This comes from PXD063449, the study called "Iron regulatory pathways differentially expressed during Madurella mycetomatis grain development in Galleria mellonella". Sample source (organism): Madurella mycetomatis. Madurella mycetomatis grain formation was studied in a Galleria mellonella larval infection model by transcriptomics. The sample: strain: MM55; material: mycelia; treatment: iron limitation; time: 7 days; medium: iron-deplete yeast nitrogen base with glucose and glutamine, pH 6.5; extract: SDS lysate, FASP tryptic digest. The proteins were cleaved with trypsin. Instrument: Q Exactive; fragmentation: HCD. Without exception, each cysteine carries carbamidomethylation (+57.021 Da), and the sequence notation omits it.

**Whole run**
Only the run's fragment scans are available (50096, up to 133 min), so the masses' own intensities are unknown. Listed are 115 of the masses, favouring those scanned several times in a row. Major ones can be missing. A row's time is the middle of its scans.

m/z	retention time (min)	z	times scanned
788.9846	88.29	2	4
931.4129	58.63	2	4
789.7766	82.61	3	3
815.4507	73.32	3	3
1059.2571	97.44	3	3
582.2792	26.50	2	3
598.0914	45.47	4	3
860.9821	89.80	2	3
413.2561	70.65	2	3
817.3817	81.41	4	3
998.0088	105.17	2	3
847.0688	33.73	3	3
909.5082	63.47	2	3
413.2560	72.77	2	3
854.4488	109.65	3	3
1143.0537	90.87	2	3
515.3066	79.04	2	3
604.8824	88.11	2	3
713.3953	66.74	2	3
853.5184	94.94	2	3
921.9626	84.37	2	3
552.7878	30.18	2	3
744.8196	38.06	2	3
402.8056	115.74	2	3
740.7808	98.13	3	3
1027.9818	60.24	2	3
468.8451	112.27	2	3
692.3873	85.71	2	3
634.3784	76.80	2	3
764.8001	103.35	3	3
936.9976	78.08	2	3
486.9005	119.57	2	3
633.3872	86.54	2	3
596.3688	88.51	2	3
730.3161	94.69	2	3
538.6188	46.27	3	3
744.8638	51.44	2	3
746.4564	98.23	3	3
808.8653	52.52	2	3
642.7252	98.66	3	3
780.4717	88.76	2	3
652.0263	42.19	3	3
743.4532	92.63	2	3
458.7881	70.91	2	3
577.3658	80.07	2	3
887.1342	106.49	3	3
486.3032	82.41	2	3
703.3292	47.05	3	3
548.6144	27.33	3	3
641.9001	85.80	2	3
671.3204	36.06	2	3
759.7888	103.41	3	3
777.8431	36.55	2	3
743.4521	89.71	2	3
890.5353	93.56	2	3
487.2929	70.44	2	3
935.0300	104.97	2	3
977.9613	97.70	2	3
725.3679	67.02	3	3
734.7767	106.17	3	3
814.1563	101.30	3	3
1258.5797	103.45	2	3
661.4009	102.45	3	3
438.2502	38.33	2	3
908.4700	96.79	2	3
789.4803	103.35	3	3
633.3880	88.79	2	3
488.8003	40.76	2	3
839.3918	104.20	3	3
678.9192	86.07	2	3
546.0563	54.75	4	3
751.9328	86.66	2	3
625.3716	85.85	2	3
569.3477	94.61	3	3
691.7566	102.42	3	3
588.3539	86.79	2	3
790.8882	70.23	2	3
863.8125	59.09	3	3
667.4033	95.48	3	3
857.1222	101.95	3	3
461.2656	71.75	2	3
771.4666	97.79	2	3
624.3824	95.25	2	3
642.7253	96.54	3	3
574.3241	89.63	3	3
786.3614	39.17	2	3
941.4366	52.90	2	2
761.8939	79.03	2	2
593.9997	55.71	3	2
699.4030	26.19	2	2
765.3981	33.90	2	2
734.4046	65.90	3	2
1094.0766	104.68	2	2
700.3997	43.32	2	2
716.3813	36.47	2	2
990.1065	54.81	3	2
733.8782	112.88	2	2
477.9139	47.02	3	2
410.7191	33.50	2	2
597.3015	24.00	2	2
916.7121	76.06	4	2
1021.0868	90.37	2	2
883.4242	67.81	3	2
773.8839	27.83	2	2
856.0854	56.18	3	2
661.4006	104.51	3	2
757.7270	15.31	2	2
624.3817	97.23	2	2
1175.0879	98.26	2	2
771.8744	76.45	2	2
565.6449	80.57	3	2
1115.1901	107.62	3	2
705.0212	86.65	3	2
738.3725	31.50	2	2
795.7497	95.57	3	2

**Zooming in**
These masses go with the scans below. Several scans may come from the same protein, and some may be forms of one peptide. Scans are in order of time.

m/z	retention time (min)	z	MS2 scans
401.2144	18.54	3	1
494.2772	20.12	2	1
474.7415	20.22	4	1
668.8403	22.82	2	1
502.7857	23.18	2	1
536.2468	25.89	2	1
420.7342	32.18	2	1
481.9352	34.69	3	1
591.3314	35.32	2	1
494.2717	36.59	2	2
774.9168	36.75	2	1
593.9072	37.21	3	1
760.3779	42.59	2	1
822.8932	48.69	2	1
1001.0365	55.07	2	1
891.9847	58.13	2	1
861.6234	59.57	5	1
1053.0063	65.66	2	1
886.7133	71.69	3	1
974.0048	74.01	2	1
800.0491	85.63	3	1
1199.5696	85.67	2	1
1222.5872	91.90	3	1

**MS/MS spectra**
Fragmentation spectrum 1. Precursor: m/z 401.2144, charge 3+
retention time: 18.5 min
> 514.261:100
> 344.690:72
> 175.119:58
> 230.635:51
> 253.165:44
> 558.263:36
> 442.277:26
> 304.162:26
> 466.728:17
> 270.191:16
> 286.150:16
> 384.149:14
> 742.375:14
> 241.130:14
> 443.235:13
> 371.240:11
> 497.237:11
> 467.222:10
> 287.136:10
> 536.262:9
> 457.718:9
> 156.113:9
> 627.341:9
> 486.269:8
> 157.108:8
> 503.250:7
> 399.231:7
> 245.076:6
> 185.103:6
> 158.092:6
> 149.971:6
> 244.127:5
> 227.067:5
Best match: LREDLDRER (almost certain)
Ions assigned: y1 at 175.12, y2 at 304.16, y3++ at 230.64, y5++ at 344.69, y7++ at 466.73, b2 at 270.19, b3 at 399.23, b4 at 514.26, b5 at 627.34, b6 at 742.38, y1-H2O at 157.11, y1-NH3 at 158.09, y2-H2O at 286.15, y2-NH3 at 287.14, y3-NH3 at 443.24, y4-NH3 at 558.26, y7-H2O++ at 457.72, y8-NH3++ at 536.26, b2-NH3 at 253.17, b4-NH3 at 497.24, a3 at 371.24, a4 at 486.27, internal-ED-H2O at 227.07, internal-ED at 245.08

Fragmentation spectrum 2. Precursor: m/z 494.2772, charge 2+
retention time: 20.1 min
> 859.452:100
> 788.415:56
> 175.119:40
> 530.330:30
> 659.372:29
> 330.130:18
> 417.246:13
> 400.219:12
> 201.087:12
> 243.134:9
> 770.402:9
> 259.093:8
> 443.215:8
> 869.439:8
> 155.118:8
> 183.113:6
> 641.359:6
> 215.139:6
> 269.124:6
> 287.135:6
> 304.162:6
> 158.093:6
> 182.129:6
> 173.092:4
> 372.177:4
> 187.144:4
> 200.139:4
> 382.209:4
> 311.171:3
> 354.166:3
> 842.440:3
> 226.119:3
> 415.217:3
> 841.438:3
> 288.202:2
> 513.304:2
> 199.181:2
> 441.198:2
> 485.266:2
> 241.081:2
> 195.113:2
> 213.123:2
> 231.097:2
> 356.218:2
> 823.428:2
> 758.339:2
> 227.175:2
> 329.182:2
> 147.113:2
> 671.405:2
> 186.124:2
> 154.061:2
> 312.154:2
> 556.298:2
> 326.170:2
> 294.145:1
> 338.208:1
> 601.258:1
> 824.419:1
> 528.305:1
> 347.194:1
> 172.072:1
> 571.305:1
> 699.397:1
Best match: KAEEILER (almost certain)
Ions assigned: y1 at 175.12, y2 at 304.16, y3 at 417.25, y4 at 530.33, y5 at 659.37, y6 at 788.42, y7 at 859.45, b2 at 200.14, b3 at 329.18, b5 at 571.31, y1-NH3 at 158.09, y2-NH3 at 287.14, y3-NH3 at 400.22, y4-NH3 at 513.30, y5-H2O at 641.36, y6-H2O at 770.40, y7-H2O at 841.44, b2-H2O at 182.13, b2-NH3 at 183.11, b3-H2O at 311.17, b3-NH3 at 312.15, b4-NH3 at 441.20, internal-AE-CO at 173.09, internal-IL-CO at 199.18, internal-AE at 201.09, internal-EI-CO at 215.14, internal-IL at 227.18, internal-EE-CO at 231.10, internal-EE-H2O at 241.08, internal-EI at 243.13, internal-EE at 259.09, internal-AEE at 330.13, internal-EIL-H2O at 338.21, internal-EEI-H2O at 354.17, internal-EIL at 356.22, internal-EEI at 372.18, internal-AEEI at 443.22

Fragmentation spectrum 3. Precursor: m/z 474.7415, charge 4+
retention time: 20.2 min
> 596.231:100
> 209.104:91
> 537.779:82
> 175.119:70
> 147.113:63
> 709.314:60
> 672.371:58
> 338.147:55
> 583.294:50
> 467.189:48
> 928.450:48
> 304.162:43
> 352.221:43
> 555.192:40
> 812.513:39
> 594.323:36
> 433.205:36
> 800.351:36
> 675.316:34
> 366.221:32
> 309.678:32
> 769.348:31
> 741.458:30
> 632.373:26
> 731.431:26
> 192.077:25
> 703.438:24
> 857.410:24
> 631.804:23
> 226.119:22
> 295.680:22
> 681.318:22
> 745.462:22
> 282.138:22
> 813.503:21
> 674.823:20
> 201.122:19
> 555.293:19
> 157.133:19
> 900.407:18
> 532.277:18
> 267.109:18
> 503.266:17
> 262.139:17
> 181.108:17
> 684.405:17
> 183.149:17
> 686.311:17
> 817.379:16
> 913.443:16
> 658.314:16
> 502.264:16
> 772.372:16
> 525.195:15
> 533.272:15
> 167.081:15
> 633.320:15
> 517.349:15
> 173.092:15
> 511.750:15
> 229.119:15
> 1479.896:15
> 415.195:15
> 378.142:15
Best match: AHEEELLAAEREENKK (almost certain)
Ions assigned: y1 at 147.11, y8++ at 502.26, y9++ at 537.78, y10++ at 594.32, b2 at 209.10, b3 at 338.15, b4 at 467.19, b5 at 596.23, b6 at 709.31, b12-NH3++ at 681.32, a2 at 181.11, internal-ERE at 415.20, internal-HEEE at 525.20

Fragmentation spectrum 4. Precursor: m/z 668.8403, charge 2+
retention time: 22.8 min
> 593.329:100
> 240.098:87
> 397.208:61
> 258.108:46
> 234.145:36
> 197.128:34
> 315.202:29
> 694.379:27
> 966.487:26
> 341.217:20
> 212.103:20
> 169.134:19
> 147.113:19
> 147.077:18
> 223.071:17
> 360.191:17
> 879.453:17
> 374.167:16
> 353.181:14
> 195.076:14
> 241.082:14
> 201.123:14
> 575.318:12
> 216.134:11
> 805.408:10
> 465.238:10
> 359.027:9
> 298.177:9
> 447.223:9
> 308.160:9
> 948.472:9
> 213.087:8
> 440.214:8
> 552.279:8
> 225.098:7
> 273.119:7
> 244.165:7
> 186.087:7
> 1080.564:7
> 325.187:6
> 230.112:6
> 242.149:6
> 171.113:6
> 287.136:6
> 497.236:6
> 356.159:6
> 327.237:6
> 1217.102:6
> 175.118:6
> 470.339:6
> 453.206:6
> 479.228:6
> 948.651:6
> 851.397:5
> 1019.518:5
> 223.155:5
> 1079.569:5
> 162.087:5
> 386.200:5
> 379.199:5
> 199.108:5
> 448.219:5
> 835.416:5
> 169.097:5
Best match: EQLSGQTPVYSK (almost certain)
Ions assigned: y1 at 147.11, y2 at 234.15, y3 at 397.21, y5 at 593.33, y6 at 694.38, y8 at 879.45, y9 at 966.49, y10 at 1079.57, b2 at 258.11, y2-H2O at 216.13, y3-H2O at 379.20, y5-H2O at 575.32, y7-NH3 at 805.41, y9-H2O at 948.47, b2-H2O at 240.10, b2-NH3 at 241.08, b3-H2O at 353.18, b4-H2O at 440.21, b5-H2O at 497.24, a2 at 230.11, internal-PV-CO at 169.13, internal-TP-CO at 171.11, internal-GQ at 186.09, internal-PV at 197.13, internal-TP at 199.11, internal-LS at 201.12, internal-QL at 242.15, internal-SGQ at 273.12, internal-GQT at 287.14, internal-TPV at 298.18, internal-PVY at 360.19, internal-SGQT at 374.17, internal-QLSG at 386.20, internal-PVYS at 447.22, y10 isotope at 1080.56

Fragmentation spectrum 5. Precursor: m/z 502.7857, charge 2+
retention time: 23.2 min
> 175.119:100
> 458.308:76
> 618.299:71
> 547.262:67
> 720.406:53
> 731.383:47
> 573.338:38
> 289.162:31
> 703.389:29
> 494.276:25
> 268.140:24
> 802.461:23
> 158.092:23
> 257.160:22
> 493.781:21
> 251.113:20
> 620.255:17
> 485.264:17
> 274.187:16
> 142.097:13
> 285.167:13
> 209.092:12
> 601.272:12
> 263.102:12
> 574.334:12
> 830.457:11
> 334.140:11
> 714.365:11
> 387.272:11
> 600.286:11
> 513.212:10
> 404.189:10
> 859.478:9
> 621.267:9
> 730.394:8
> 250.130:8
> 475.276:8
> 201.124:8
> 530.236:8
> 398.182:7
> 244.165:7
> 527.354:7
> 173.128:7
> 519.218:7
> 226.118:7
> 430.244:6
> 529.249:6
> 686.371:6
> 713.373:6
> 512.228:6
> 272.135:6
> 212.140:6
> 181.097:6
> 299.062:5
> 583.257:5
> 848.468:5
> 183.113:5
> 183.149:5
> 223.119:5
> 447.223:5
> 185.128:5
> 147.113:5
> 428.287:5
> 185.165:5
Best match: QRFDAIVR (almost certain)
Ions assigned: y1 at 175.12, y2 at 274.19, y3 at 387.27, y4 at 458.31, y5 at 573.34, y6 at 720.41, b2 at 285.17, b4 at 547.26, b5 at 618.30, b6 at 731.38, b7 at 830.46, y1-NH3 at 158.09, y2-NH3 at 257.16, y7-NH3 at 859.48, y7-NH3++ at 430.24, b2-NH3 at 268.14, b4-H2O at 529.25, b4-NH3 at 530.24, b5-H2O at 600.29, b5-NH3 at 601.27, b6-H2O at 713.37, a6 at 703.39, a7 at 802.46, precursor-H2O++ at 493.78, precursor-NH3++ at 494.28, internal-AI at 185.13, internal-FD at 263.10, internal-FDA at 334.14, internal-FDAI at 447.22
Probably mixed in: KTVVVVGTVTDDNR (3+), giving y2 at 289.16, y3 at 404.19, b4 at 428.29, y4 at 519.22, b5 at 527.35

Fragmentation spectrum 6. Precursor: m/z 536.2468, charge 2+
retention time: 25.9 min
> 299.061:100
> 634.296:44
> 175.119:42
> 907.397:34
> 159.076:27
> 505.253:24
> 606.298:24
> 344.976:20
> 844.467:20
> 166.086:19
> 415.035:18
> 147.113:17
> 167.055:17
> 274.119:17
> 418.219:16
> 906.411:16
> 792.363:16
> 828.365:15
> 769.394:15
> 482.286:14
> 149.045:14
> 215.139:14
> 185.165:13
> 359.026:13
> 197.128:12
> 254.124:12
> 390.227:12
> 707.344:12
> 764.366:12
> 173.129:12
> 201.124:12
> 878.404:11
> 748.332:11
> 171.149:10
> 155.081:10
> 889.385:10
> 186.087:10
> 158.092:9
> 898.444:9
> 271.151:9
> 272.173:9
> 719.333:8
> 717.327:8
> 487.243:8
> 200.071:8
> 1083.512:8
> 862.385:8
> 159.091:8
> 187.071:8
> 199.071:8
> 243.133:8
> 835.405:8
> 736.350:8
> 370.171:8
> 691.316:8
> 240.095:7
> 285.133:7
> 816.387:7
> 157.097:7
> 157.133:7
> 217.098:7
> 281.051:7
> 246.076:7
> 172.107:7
Best match: RNFSETGNF (almost certain)
Ions assigned: y1 at 166.09, b2 at 271.15, b3 at 418.22, b4 at 505.25, b5 at 634.30, b7 at 792.36, b8 at 906.41, b2-NH3 at 254.12, b4-H2O at 487.24, b6-H2O at 717.33, b8-NH3 at 889.39, a3 at 390.23, a5 at 606.30, a7 at 764.37

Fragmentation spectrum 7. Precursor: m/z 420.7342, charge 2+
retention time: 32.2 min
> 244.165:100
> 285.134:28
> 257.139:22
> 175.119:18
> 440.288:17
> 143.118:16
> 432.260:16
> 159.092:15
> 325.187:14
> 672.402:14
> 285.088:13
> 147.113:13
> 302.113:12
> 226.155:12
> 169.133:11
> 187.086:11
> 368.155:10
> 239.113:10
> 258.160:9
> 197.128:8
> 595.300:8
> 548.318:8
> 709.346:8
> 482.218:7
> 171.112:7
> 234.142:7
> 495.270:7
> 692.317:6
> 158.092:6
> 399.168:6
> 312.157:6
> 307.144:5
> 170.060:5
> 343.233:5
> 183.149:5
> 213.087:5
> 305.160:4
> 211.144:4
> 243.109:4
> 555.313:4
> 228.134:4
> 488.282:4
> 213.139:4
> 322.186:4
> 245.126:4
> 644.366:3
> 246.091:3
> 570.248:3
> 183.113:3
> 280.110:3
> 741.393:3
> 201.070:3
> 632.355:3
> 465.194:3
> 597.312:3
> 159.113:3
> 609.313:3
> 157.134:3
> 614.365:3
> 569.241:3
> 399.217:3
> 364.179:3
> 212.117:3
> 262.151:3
Best match: VWDPVPK (almost certain)
Ions assigned: y1 at 147.11, y2 at 244.17, y3 at 343.23, y4 at 440.29, y5 at 555.31, y6 at 741.39, b5 at 597.31, y2-H2O at 226.16, a2 at 258.16, internal-DPV at 312.16, internal-WDP at 399.17, imm W at 159.09

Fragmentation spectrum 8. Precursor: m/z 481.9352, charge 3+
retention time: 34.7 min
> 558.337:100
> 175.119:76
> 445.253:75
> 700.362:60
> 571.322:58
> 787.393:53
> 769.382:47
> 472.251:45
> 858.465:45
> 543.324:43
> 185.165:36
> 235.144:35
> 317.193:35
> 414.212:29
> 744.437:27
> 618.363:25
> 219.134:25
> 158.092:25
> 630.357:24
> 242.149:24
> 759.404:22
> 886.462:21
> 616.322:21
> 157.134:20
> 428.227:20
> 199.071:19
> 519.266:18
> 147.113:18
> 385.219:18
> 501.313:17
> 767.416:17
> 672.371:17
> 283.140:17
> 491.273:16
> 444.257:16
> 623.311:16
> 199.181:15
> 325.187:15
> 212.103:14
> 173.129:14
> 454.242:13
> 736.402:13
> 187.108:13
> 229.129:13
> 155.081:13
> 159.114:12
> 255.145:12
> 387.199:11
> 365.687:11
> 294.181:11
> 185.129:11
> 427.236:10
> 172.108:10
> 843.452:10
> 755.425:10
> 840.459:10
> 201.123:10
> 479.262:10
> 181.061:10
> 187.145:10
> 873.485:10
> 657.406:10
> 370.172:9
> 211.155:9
Best match: RVESVESVLQAAR (almost certain)
Ions assigned: y1 at 175.12, y3 at 317.19, y4 at 445.25, y5 at 558.34, y6 at 657.41, y7 at 744.44, y8 at 873.49, b3 at 385.22, b4 at 472.25, b5 at 571.32, b6 at 700.36, b7 at 787.39, b8 at 886.46, y1-NH3 at 158.09, y2-NH3 at 229.13, y4-NH3 at 428.23, b4-H2O at 454.24, b7-H2O at 769.38, b9-H2O++ at 491.27, a4 at 444.26, a5 at 543.32, a6 at 672.37, a7 at 759.40, a8 at 858.47, internal-SV-CO at 159.11, internal-SV at 187.11, internal-LQ at 242.15

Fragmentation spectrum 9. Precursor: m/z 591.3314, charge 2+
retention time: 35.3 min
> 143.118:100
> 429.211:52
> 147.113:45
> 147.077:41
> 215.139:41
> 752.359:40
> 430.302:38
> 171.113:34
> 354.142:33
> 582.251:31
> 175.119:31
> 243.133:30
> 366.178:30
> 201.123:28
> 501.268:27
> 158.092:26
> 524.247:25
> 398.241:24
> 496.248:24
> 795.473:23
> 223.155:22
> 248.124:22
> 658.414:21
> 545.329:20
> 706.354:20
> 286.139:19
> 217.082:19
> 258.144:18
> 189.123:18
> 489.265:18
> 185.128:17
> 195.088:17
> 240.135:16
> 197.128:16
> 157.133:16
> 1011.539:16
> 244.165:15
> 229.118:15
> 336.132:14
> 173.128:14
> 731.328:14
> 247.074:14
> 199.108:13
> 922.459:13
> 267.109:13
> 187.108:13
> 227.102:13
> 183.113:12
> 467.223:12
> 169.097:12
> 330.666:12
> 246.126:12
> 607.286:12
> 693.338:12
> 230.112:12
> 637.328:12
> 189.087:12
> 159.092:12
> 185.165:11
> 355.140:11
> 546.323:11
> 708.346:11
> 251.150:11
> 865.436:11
Best match: GISEHIDLGIK (almost certain)
Ions assigned: y1 at 147.11, y4 at 430.30, y5 at 545.33, y6 at 658.41, y7 at 795.47, y7++ at 398.24, y9 at 1011.54, b2 at 171.11, b3 at 258.14, b5 at 524.25, b6 at 637.33, b7 at 752.36, b8 at 865.44, b9 at 922.46, b3-H2O at 240.14, a2 at 143.12, a5 at 496.25, internal-DLG at 286.14, internal-SEH-H2O at 336.13, internal-SEH at 354.14, internal-HID at 366.18, internal-ISEH at 467.22

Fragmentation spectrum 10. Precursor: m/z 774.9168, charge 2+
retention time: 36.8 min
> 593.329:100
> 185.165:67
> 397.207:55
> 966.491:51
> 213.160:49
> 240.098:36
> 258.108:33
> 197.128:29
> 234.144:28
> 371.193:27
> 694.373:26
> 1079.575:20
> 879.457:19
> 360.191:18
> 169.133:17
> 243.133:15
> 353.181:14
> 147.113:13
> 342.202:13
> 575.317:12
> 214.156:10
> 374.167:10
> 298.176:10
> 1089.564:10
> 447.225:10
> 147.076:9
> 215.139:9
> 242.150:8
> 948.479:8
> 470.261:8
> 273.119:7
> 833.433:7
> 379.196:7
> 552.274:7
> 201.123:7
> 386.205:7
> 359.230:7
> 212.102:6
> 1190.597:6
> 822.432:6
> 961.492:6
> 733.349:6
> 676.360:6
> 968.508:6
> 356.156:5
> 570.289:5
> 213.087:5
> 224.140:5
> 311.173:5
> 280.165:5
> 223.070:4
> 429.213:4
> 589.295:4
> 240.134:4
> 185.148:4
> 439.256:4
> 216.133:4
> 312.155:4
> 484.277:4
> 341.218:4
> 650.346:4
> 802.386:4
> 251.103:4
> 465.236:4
Against scan 4, the neutral mass is about 212.15 Da heavier. Shared peaks include scan 4's y1, y2, y3, y5, y6, y8, y9 and y10. Shifted by that mass: scan 4's b2 to 470.26 (b4 here).
Best match: VLEQLSGQTPVYSK (almost certain)
Ions assigned: y1 at 147.11, y2 at 234.14, y3 at 397.21, y5 at 593.33, y6 at 694.37, y7 at 822.43, y8 at 879.46, y9 at 966.49, y10 at 1079.58, b2 at 213.16, b3 at 342.20, b4 at 470.26, y2-H2O at 216.13, y3-H2O at 379.20, y5-H2O at 575.32, y6-H2O at 676.36, y9-H2O at 948.48, y11-NH3 at 1190.60, a2 at 185.17, internal-PV-CO at 169.13, internal-PV at 197.13, internal-LS at 201.12, internal-QL-CO at 214.16, internal-LE-CO at 215.14, internal-EQ-H2O at 240.10, internal-QL at 242.15, internal-LE at 243.13, internal-YS at 251.10, internal-EQ at 258.11, internal-SGQ at 273.12, internal-TPV-H2O at 280.17, internal-TPV at 298.18, internal-LEQ-H2O at 353.18, internal-PVY at 360.19, internal-LEQ at 371.19, internal-SGQT at 374.17, internal-QLSG at 386.21, internal-PVYS at 447.23, internal-LEQL at 484.28

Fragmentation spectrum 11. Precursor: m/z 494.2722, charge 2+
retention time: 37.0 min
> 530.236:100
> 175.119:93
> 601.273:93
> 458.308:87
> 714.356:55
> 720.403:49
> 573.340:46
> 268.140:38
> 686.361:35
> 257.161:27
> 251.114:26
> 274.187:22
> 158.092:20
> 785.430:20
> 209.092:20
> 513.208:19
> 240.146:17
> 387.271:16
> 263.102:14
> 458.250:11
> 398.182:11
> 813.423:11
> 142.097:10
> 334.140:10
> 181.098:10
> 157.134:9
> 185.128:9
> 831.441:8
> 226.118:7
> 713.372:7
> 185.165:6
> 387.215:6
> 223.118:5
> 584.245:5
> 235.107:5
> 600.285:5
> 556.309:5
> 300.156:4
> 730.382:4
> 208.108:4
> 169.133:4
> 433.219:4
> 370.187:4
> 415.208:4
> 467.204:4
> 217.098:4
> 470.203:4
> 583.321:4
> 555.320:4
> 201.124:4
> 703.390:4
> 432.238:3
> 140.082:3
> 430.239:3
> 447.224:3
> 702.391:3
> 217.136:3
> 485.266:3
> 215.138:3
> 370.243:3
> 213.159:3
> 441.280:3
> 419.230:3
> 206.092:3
Against scan 5, the neutral mass is about 17.03 Da lighter. The peaks in common include that scan's y1, y2, y3, y4, y5 and y6. Shifted by that mass: scan 5's b2 to 268.14, b4 to 530.24, b5 to 601.27, b6 to 714.36, b7 to 813.42.
Best match: (pyro)-QRFDAIVR (almost certain)
Ions assigned: y1 at 175.12, y2 at 274.19, y3 at 387.27, y4 at 458.31, y5 at 573.34, y6 at 720.40, b2 at 268.14, b3 at 415.21, b4 at 530.24, b5 at 601.27, b6 at 714.36, b7 at 813.42, y1-NH3 at 158.09, y2-NH3 at 257.16, y3-NH3 at 370.24, y4-NH3 at 441.28, y5-H2O at 555.32, y5-NH3 at 556.31, y6-H2O at 702.39, y7-NH3++ at 430.24, b2-NH3 at 251.11, b3-NH3 at 398.18, b4-NH3 at 513.21, b5-NH3 at 584.25, a2 at 240.15, a3 at 387.22, a6 at 686.36, a7 at 785.43, precursor-H2O++ at 485.27, internal-AI-CO at 157.13, internal-AI at 185.13, internal-IV-CO at 185.17, internal-IV at 213.16, internal-FD-CO at 235.11, internal-FD at 263.10, internal-DAI at 300.16, internal-FDA at 334.14, internal-FDAI at 447.22

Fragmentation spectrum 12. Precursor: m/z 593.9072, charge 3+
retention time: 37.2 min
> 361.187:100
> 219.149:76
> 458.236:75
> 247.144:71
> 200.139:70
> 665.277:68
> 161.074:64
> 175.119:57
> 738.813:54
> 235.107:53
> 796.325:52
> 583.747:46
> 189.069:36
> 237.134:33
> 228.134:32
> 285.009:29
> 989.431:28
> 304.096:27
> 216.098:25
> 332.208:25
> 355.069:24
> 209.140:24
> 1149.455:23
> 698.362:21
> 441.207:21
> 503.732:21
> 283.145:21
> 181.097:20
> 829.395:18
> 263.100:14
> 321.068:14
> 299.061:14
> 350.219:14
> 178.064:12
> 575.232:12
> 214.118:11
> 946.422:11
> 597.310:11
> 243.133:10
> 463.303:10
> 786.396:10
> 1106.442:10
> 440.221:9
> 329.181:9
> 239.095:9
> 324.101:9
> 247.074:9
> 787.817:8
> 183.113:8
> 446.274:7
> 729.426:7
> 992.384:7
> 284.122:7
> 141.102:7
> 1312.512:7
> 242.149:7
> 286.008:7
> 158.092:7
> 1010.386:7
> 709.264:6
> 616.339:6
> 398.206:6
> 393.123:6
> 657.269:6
Best match: GMDFYCCMTRPGER (almost certain)
Ions assigned: y1 at 175.12, y3 at 361.19, y3++ at 181.10, y4 at 458.24, y8++ at 503.73, y9++ at 583.75, y10++ at 665.28, y11++ at 738.81, y12++ at 796.33, b2 at 189.07, b3 at 304.10, y1-NH3 at 158.09, y4-H2O at 440.22, y4-NH3 at 441.21, y5-NH3 at 597.31, y6-NH3 at 698.36, y7-NH3 at 829.40, y8-NH3 at 989.43, y9-NH3 at 1149.46, y9-NH3++ at 575.23, y10-NH3 at 1312.51, y12-NH3++ at 787.82, a2 at 161.07, internal-MD at 247.07, internal-PGE at 284.12, internal-CC at 321.07, internal-YC at 324.10, internal-CMT at 393.12

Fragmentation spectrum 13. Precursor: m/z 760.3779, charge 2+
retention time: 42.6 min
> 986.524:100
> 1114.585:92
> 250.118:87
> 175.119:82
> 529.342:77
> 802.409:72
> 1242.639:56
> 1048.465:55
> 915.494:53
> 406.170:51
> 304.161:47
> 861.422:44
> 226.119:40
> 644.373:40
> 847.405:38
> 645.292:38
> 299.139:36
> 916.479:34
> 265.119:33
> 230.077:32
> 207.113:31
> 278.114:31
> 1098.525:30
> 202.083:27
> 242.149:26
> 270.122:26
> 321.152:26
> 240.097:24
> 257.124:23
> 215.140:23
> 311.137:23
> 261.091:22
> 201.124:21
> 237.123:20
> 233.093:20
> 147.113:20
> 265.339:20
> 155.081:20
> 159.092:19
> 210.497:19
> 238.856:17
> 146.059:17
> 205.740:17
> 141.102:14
Best match: NYQQALQQIEER (almost certain)
Ions assigned: y1 at 175.12, y2 at 304.16, y6 at 802.41, y7 at 915.49, y8 at 986.52, y9 at 1114.59, y10 at 1242.64, b2 at 278.11, b3 at 406.17, a2 at 250.12, internal-LQ at 242.15, internal-QQ at 257.12

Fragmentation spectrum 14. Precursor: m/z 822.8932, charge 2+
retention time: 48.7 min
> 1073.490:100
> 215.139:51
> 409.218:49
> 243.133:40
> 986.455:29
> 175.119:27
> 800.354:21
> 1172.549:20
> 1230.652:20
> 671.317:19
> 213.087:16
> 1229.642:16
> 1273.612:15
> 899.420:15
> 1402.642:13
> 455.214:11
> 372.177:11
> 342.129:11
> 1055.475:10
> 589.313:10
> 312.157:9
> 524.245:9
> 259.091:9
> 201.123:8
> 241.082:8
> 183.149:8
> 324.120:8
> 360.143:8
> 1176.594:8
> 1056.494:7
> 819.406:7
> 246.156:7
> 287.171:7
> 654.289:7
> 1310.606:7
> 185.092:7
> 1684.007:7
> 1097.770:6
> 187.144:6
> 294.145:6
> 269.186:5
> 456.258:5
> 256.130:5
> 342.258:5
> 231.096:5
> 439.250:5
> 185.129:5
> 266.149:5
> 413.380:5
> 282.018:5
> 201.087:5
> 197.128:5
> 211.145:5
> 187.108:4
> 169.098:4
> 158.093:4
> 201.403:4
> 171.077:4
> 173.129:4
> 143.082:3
Best match: LEETVSSVEFDYAR (almost certain)
Ions assigned: y1 at 175.12, y2 at 246.16, y3 at 409.22, y4 at 524.25, y5 at 671.32, y6 at 800.35, y7 at 899.42, y8 at 986.46, y9 at 1073.49, y10 at 1172.55, y11 at 1273.61, y12 at 1402.64, b2 at 243.13, b3 at 372.18, y1-NH3 at 158.09, y5-NH3 at 654.29, y9-H2O at 1055.48, b4-H2O at 455.21, a2 at 215.14, internal-VS-H2O at 169.10, internal-TV-CO at 173.13, internal-VS at 187.11, internal-TV at 201.12, internal-ET-H2O at 213.09, internal-ET at 231.10, internal-EE-H2O at 241.08, internal-EE at 259.09

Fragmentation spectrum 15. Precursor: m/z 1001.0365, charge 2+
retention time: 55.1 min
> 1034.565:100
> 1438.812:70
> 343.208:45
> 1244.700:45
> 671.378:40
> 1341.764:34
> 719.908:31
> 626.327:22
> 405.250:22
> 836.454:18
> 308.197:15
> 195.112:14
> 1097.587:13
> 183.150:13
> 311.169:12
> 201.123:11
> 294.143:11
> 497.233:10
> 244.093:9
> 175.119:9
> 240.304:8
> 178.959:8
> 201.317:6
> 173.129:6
Best match: SLSSSTPPPLPTPLPADAPR (highly likely)
Ions assigned: y1 at 175.12, y3 at 343.21, y6 at 626.33, y8 at 836.45, y10 at 1034.57, y12 at 1244.70, y13 at 1341.76, y13++ at 671.38, y14 at 1438.81, y14++ at 719.91, b2 at 201.12, a2 at 173.13, internal-PP at 195.11, internal-PPL at 308.20, internal-PPPL at 405.25

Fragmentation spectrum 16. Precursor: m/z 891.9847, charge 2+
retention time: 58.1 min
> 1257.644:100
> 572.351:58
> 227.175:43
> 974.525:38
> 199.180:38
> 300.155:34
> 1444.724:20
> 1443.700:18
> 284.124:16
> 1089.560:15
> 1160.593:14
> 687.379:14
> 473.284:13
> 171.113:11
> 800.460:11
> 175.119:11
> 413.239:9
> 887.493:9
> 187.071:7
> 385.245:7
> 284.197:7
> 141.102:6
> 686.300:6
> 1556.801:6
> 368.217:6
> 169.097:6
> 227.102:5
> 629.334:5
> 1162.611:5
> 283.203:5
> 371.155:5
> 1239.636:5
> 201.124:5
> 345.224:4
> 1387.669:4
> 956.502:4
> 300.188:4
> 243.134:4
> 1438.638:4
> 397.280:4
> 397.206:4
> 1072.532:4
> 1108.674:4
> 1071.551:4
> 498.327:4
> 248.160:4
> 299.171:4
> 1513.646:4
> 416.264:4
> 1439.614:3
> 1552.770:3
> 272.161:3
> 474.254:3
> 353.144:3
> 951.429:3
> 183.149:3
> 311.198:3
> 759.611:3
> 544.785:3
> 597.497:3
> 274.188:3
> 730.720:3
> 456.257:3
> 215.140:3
Best match: ILIGEPADSSIDVGAAVR (almost certain)
Ions assigned: y1 at 175.12, y2 at 274.19, y3 at 345.22, y4 at 416.26, y5 at 473.28, y6 at 572.35, y7 at 687.38, y8 at 800.46, y9 at 887.49, y10 at 974.53, y11 at 1089.56, y12 at 1160.59, y13 at 1257.64, y13++ at 629.33, y15 at 1443.70, y16 at 1556.80, b2 at 227.18, b4 at 397.28, y5-NH3 at 456.26, y11-H2O at 1071.55, y11-NH3 at 1072.53, y13-H2O at 1239.64, a2 at 199.18, internal-PA-CO at 141.10, internal-PA at 169.10, internal-IG at 171.11, internal-GE at 187.07, internal-SI at 201.12, internal-EP at 227.10, internal-GEP at 284.12, internal-LIG at 284.20, internal-VGAA at 299.17, internal-IGE at 300.16, internal-PADS at 371.16, internal-IGEP at 397.21, internal-LIGE at 413.24

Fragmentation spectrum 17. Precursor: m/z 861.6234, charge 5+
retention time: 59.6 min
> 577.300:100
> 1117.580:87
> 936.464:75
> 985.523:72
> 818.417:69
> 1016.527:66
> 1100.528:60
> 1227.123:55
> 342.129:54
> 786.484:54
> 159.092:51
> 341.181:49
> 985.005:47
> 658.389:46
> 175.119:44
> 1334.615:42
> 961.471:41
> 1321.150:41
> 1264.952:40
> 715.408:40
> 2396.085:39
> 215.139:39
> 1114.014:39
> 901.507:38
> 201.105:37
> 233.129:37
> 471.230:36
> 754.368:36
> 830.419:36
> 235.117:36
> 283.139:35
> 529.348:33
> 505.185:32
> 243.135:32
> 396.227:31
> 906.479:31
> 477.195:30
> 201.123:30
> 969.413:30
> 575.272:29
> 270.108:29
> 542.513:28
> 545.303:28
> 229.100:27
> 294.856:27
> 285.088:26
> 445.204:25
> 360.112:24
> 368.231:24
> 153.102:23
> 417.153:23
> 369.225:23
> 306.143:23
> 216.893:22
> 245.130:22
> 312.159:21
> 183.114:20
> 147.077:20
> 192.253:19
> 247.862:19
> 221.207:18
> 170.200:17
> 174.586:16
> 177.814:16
Best match: YPEDYPDKAPMLELSTPTNATPHQYLNVTDDKEQLLR isolated at M+1 (highly likely)
Ions assigned: y1 at 175.12, y4 at 529.35, y5 at 658.39, y6 at 786.48, y7 at 901.51, y8 at 1016.53, y9 at 1117.58, y16++ at 985.01, y21++ at 1227.12, y21+++ at 818.42, y23++ at 1321.15, b4 at 505.19, a2 at 233.13, a4 at 477.20, internal-PDK at 341.18, internal-PED at 342.13

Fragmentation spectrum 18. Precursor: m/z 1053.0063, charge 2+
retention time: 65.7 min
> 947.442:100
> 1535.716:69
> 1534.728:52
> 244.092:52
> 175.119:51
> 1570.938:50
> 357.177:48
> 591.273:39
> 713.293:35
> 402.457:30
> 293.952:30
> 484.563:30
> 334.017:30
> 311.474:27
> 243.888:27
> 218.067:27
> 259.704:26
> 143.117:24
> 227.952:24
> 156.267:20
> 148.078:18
Best match: DAGINVCSGGIIGLGETAEDR isolated at M+1 (highly likely)
Ions assigned: y1 at 175.12, y5 at 591.27, y9 at 947.44, y15 at 1534.73, b3 at 244.09, b4 at 357.18, b7-NH3 at 713.29

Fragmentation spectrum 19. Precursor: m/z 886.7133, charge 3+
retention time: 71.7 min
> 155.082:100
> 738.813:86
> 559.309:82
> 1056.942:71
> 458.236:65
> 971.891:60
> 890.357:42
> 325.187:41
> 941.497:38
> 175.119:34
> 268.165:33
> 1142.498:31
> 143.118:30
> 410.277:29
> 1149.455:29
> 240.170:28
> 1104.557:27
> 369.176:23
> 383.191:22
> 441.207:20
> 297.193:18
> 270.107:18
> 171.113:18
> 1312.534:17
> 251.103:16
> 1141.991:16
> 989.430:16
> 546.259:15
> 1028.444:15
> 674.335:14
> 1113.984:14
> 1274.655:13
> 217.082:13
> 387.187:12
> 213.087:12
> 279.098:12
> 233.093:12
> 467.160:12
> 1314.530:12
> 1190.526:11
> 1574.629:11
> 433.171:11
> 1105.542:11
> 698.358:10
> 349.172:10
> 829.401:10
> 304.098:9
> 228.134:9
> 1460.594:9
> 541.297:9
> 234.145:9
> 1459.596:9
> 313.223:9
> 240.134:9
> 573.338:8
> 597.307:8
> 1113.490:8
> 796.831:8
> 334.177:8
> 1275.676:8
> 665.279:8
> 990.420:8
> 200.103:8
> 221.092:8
Compared with scan 12, the neutral mass is about 878.42 Da heavier. The peaks in common include that scan's y1, y4, y10++ and y11++.
Best match: YDPGIGIYGMDFYCCMTRPGER (almost certain)
Ions assigned: y1 at 175.12, y4 at 458.24, y10++ at 665.28, y11++ at 738.81, y14++ at 890.36, y15++ at 971.89, y17++ at 1056.94, y18++ at 1113.49, y19++ at 1141.99, y20++ at 1190.53, b2 at 279.10, b4 at 433.17, b5 at 546.26, y4-NH3 at 441.21, y5-NH3 at 597.31, y7-NH3 at 829.40, y8-NH3 at 989.43, y10-NH3 at 1312.53, y11-NH3 at 1459.60, y12-NH3 at 1574.63, b7-H2O at 698.36, a2 at 251.10, internal-GI-CO at 143.12, internal-PG at 155.08, internal-GI at 171.11, internal-DP at 213.09, internal-YG at 221.09, internal-GIG at 228.13, internal-PGI at 268.17, internal-DPG at 270.11, internal-GMD at 304.10, internal-PGIG at 325.19, internal-GIY at 334.18, internal-DPGI at 383.19, internal-YGMD at 467.16, y18++ isotope at 1113.98, y19++ isotope at 1142.50, y11-NH3 isotope at 1460.59

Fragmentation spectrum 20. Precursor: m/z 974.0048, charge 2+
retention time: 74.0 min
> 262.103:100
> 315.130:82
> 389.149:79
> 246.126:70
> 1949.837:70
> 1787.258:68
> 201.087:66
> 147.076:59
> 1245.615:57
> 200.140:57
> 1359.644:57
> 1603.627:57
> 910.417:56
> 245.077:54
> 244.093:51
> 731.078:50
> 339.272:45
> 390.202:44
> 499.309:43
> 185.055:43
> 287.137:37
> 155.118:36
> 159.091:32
Best match: unidentified

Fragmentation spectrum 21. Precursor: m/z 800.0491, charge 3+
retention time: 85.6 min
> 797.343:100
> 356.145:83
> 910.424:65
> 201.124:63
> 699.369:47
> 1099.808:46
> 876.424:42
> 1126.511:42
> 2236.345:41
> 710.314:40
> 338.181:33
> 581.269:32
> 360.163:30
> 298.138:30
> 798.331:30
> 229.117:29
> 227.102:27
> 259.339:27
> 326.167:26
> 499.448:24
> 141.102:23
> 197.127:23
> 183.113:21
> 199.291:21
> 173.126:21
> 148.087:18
Best match: EVLDSIFPEEITDISENEYR (highly likely)
Ions assigned: y2 at 338.18, y4 at 581.27, y5 at 710.31, y6 at 797.34, y7 at 910.42, y9 at 1126.51, b2 at 229.12, a2 at 201.12, internal-PE at 227.10, internal-PEE at 356.15

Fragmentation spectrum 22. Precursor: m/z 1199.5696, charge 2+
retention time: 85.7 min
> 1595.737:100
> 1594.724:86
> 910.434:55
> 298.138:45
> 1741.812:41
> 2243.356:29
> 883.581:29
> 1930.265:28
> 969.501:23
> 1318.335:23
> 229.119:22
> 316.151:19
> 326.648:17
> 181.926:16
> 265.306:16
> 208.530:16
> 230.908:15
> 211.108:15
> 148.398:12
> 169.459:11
Best match: EVLDSIFPEEITDISENEYR (about even)
Ions assigned: y7 at 910.43, y13 at 1594.72, y14 at 1741.81, b2 at 229.12, b2-H2O at 211.11, internal-LDS-H2O at 298.14, internal-LDS at 316.15, y13 isotope at 1595.74

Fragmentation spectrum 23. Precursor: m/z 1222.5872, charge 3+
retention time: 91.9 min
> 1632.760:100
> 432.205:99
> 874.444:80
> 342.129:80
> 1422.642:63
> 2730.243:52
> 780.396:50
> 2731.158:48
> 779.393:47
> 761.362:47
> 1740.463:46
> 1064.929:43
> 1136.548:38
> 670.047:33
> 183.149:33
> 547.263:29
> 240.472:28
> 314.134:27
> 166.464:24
Best match: FFHFSLPTTSPSEVPEDLPLGGGDFDLSELPCR isolated at M+2 (about even)
Ions assigned: y6 at 761.36, y7 at 874.44, y9 at 1136.55, y13 at 1422.64, y15 at 1632.76, b3 at 432.21, b6 at 779.39, b14-H2O++ at 780.40, internal-PSE at 314.13, internal-PED at 342.13

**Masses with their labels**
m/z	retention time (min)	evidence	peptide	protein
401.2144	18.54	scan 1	LREDLDRER	Guanine nucleotide-binding protein subunit gamma (A0A175VX13)
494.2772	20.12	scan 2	KAEEILER	60S ribosomal protein L11 (A0A175WAM1)
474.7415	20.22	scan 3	AHEEELLAAEREENKK	RWD domain-containing protein 1 (A0A175WD74)
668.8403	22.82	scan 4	EQLSGQTPVYSK	60S ribosomal protein L11 (A0A175WAM1)
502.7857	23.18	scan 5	QRFDAIVR	60S ribosomal protein L11 (A0A175WAM1)
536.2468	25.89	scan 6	RNFSETGNF	60S ribosomal protein L11 (A0A175WAM1)
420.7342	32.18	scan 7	VWDPVPK	Guanine nucleotide-binding protein subunit gamma (A0A175VX13)
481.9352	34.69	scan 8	RVESVESVLQAAR	biotin synthase (A0A175W702)
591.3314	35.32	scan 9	GISEHIDLGIK	60S ribosomal protein L11 (A0A175WAM1)
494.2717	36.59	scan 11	(pyro)-QRFDAIVR	60S ribosomal protein L11 (A0A175WAM1)
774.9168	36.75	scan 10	VLEQLSGQTPVYSK	60S ribosomal protein L11 (A0A175WAM1)
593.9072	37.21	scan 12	GMDFYCCMTRPGER	60S ribosomal protein L11 (A0A175WAM1)
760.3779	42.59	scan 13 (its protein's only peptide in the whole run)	NYQQALQQIEER	Protein MAK16 (A0A175W1R8) (rests on one peptide)
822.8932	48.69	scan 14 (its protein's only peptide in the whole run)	LEETVSSVEFDYAR	Histone acetyltransferase type B catalytic subunit (A0A175WFS4) (rests on one peptide)
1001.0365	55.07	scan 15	SLSSSTPPPLPTPLPADAPR	biotin synthase (A0A175W702)
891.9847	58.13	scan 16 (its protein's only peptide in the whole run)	ILIGEPADSSIDVGAAVR	Fumarylacetoacetate hydrolase domain-containing protein 2 (A0A150ASL6) (rests on one peptide)
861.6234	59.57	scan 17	YPEDYPDKAPMLELSTPTNATPHQYLNVTDDKEQLLR isolated at M+1	RWD domain-containing protein 1 (A0A175WD74)
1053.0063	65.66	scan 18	DAGINVCSGGIIGLGETAEDR isolated at M+1	biotin synthase (A0A175W702)
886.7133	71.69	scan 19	YDPGIGIYGMDFYCCMTRPGER	60S ribosomal protein L11 (A0A175WAM1)
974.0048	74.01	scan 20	unlabelled	-
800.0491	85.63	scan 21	EVLDSIFPEEITDISENEYR	RWD domain-containing protein 1 (A0A175WD74)
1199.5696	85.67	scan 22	EVLDSIFPEEITDISENEYR (uncertain)	RWD domain-containing protein 1 (A0A175WD74), if the peptide is right
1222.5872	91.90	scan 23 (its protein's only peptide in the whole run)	FFHFSLPTTSPSEVPEDLPLGGGDFDLSELPCR isolated at M+2 (uncertain)	Histone acetyltransferase type B catalytic subunit (A0A175WFS4), if the peptide is right (rests on one peptide)

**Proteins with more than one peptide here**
- Scans 1 and 7: 2 peptides of Guanine nucleotide-binding protein subunit gamma (MMYC01_208202, A0A175VX13). These scans cover residues 37-45 and 70-76 of its 93 residues.
- Scans 2, 4, 5, 6, 9, 10, 11, 12 and 19: 8 peptides of 60S ribosomal protein L11 (MMYC01_202951, A0A175WAM1). These scans cover residues 37-50, 76-83, 95-103, 106-138 and 166-173 of its 173 residues.
- Scans 3, 17 and 21: 3 peptides of RWD domain-containing protein 1 (MMYC01_201021, A0A175WD74). These scans cover residues 11-30, 53-89 and 129-144 of its 228 residues. Scan 22 may belong here too.
- Scans 8, 15 and 18: 3 peptides of biotin synthase (MMYC01_204719, A0A175W702). These scans cover residues 44-63, 158-170 and 268-288 of its 416 residues.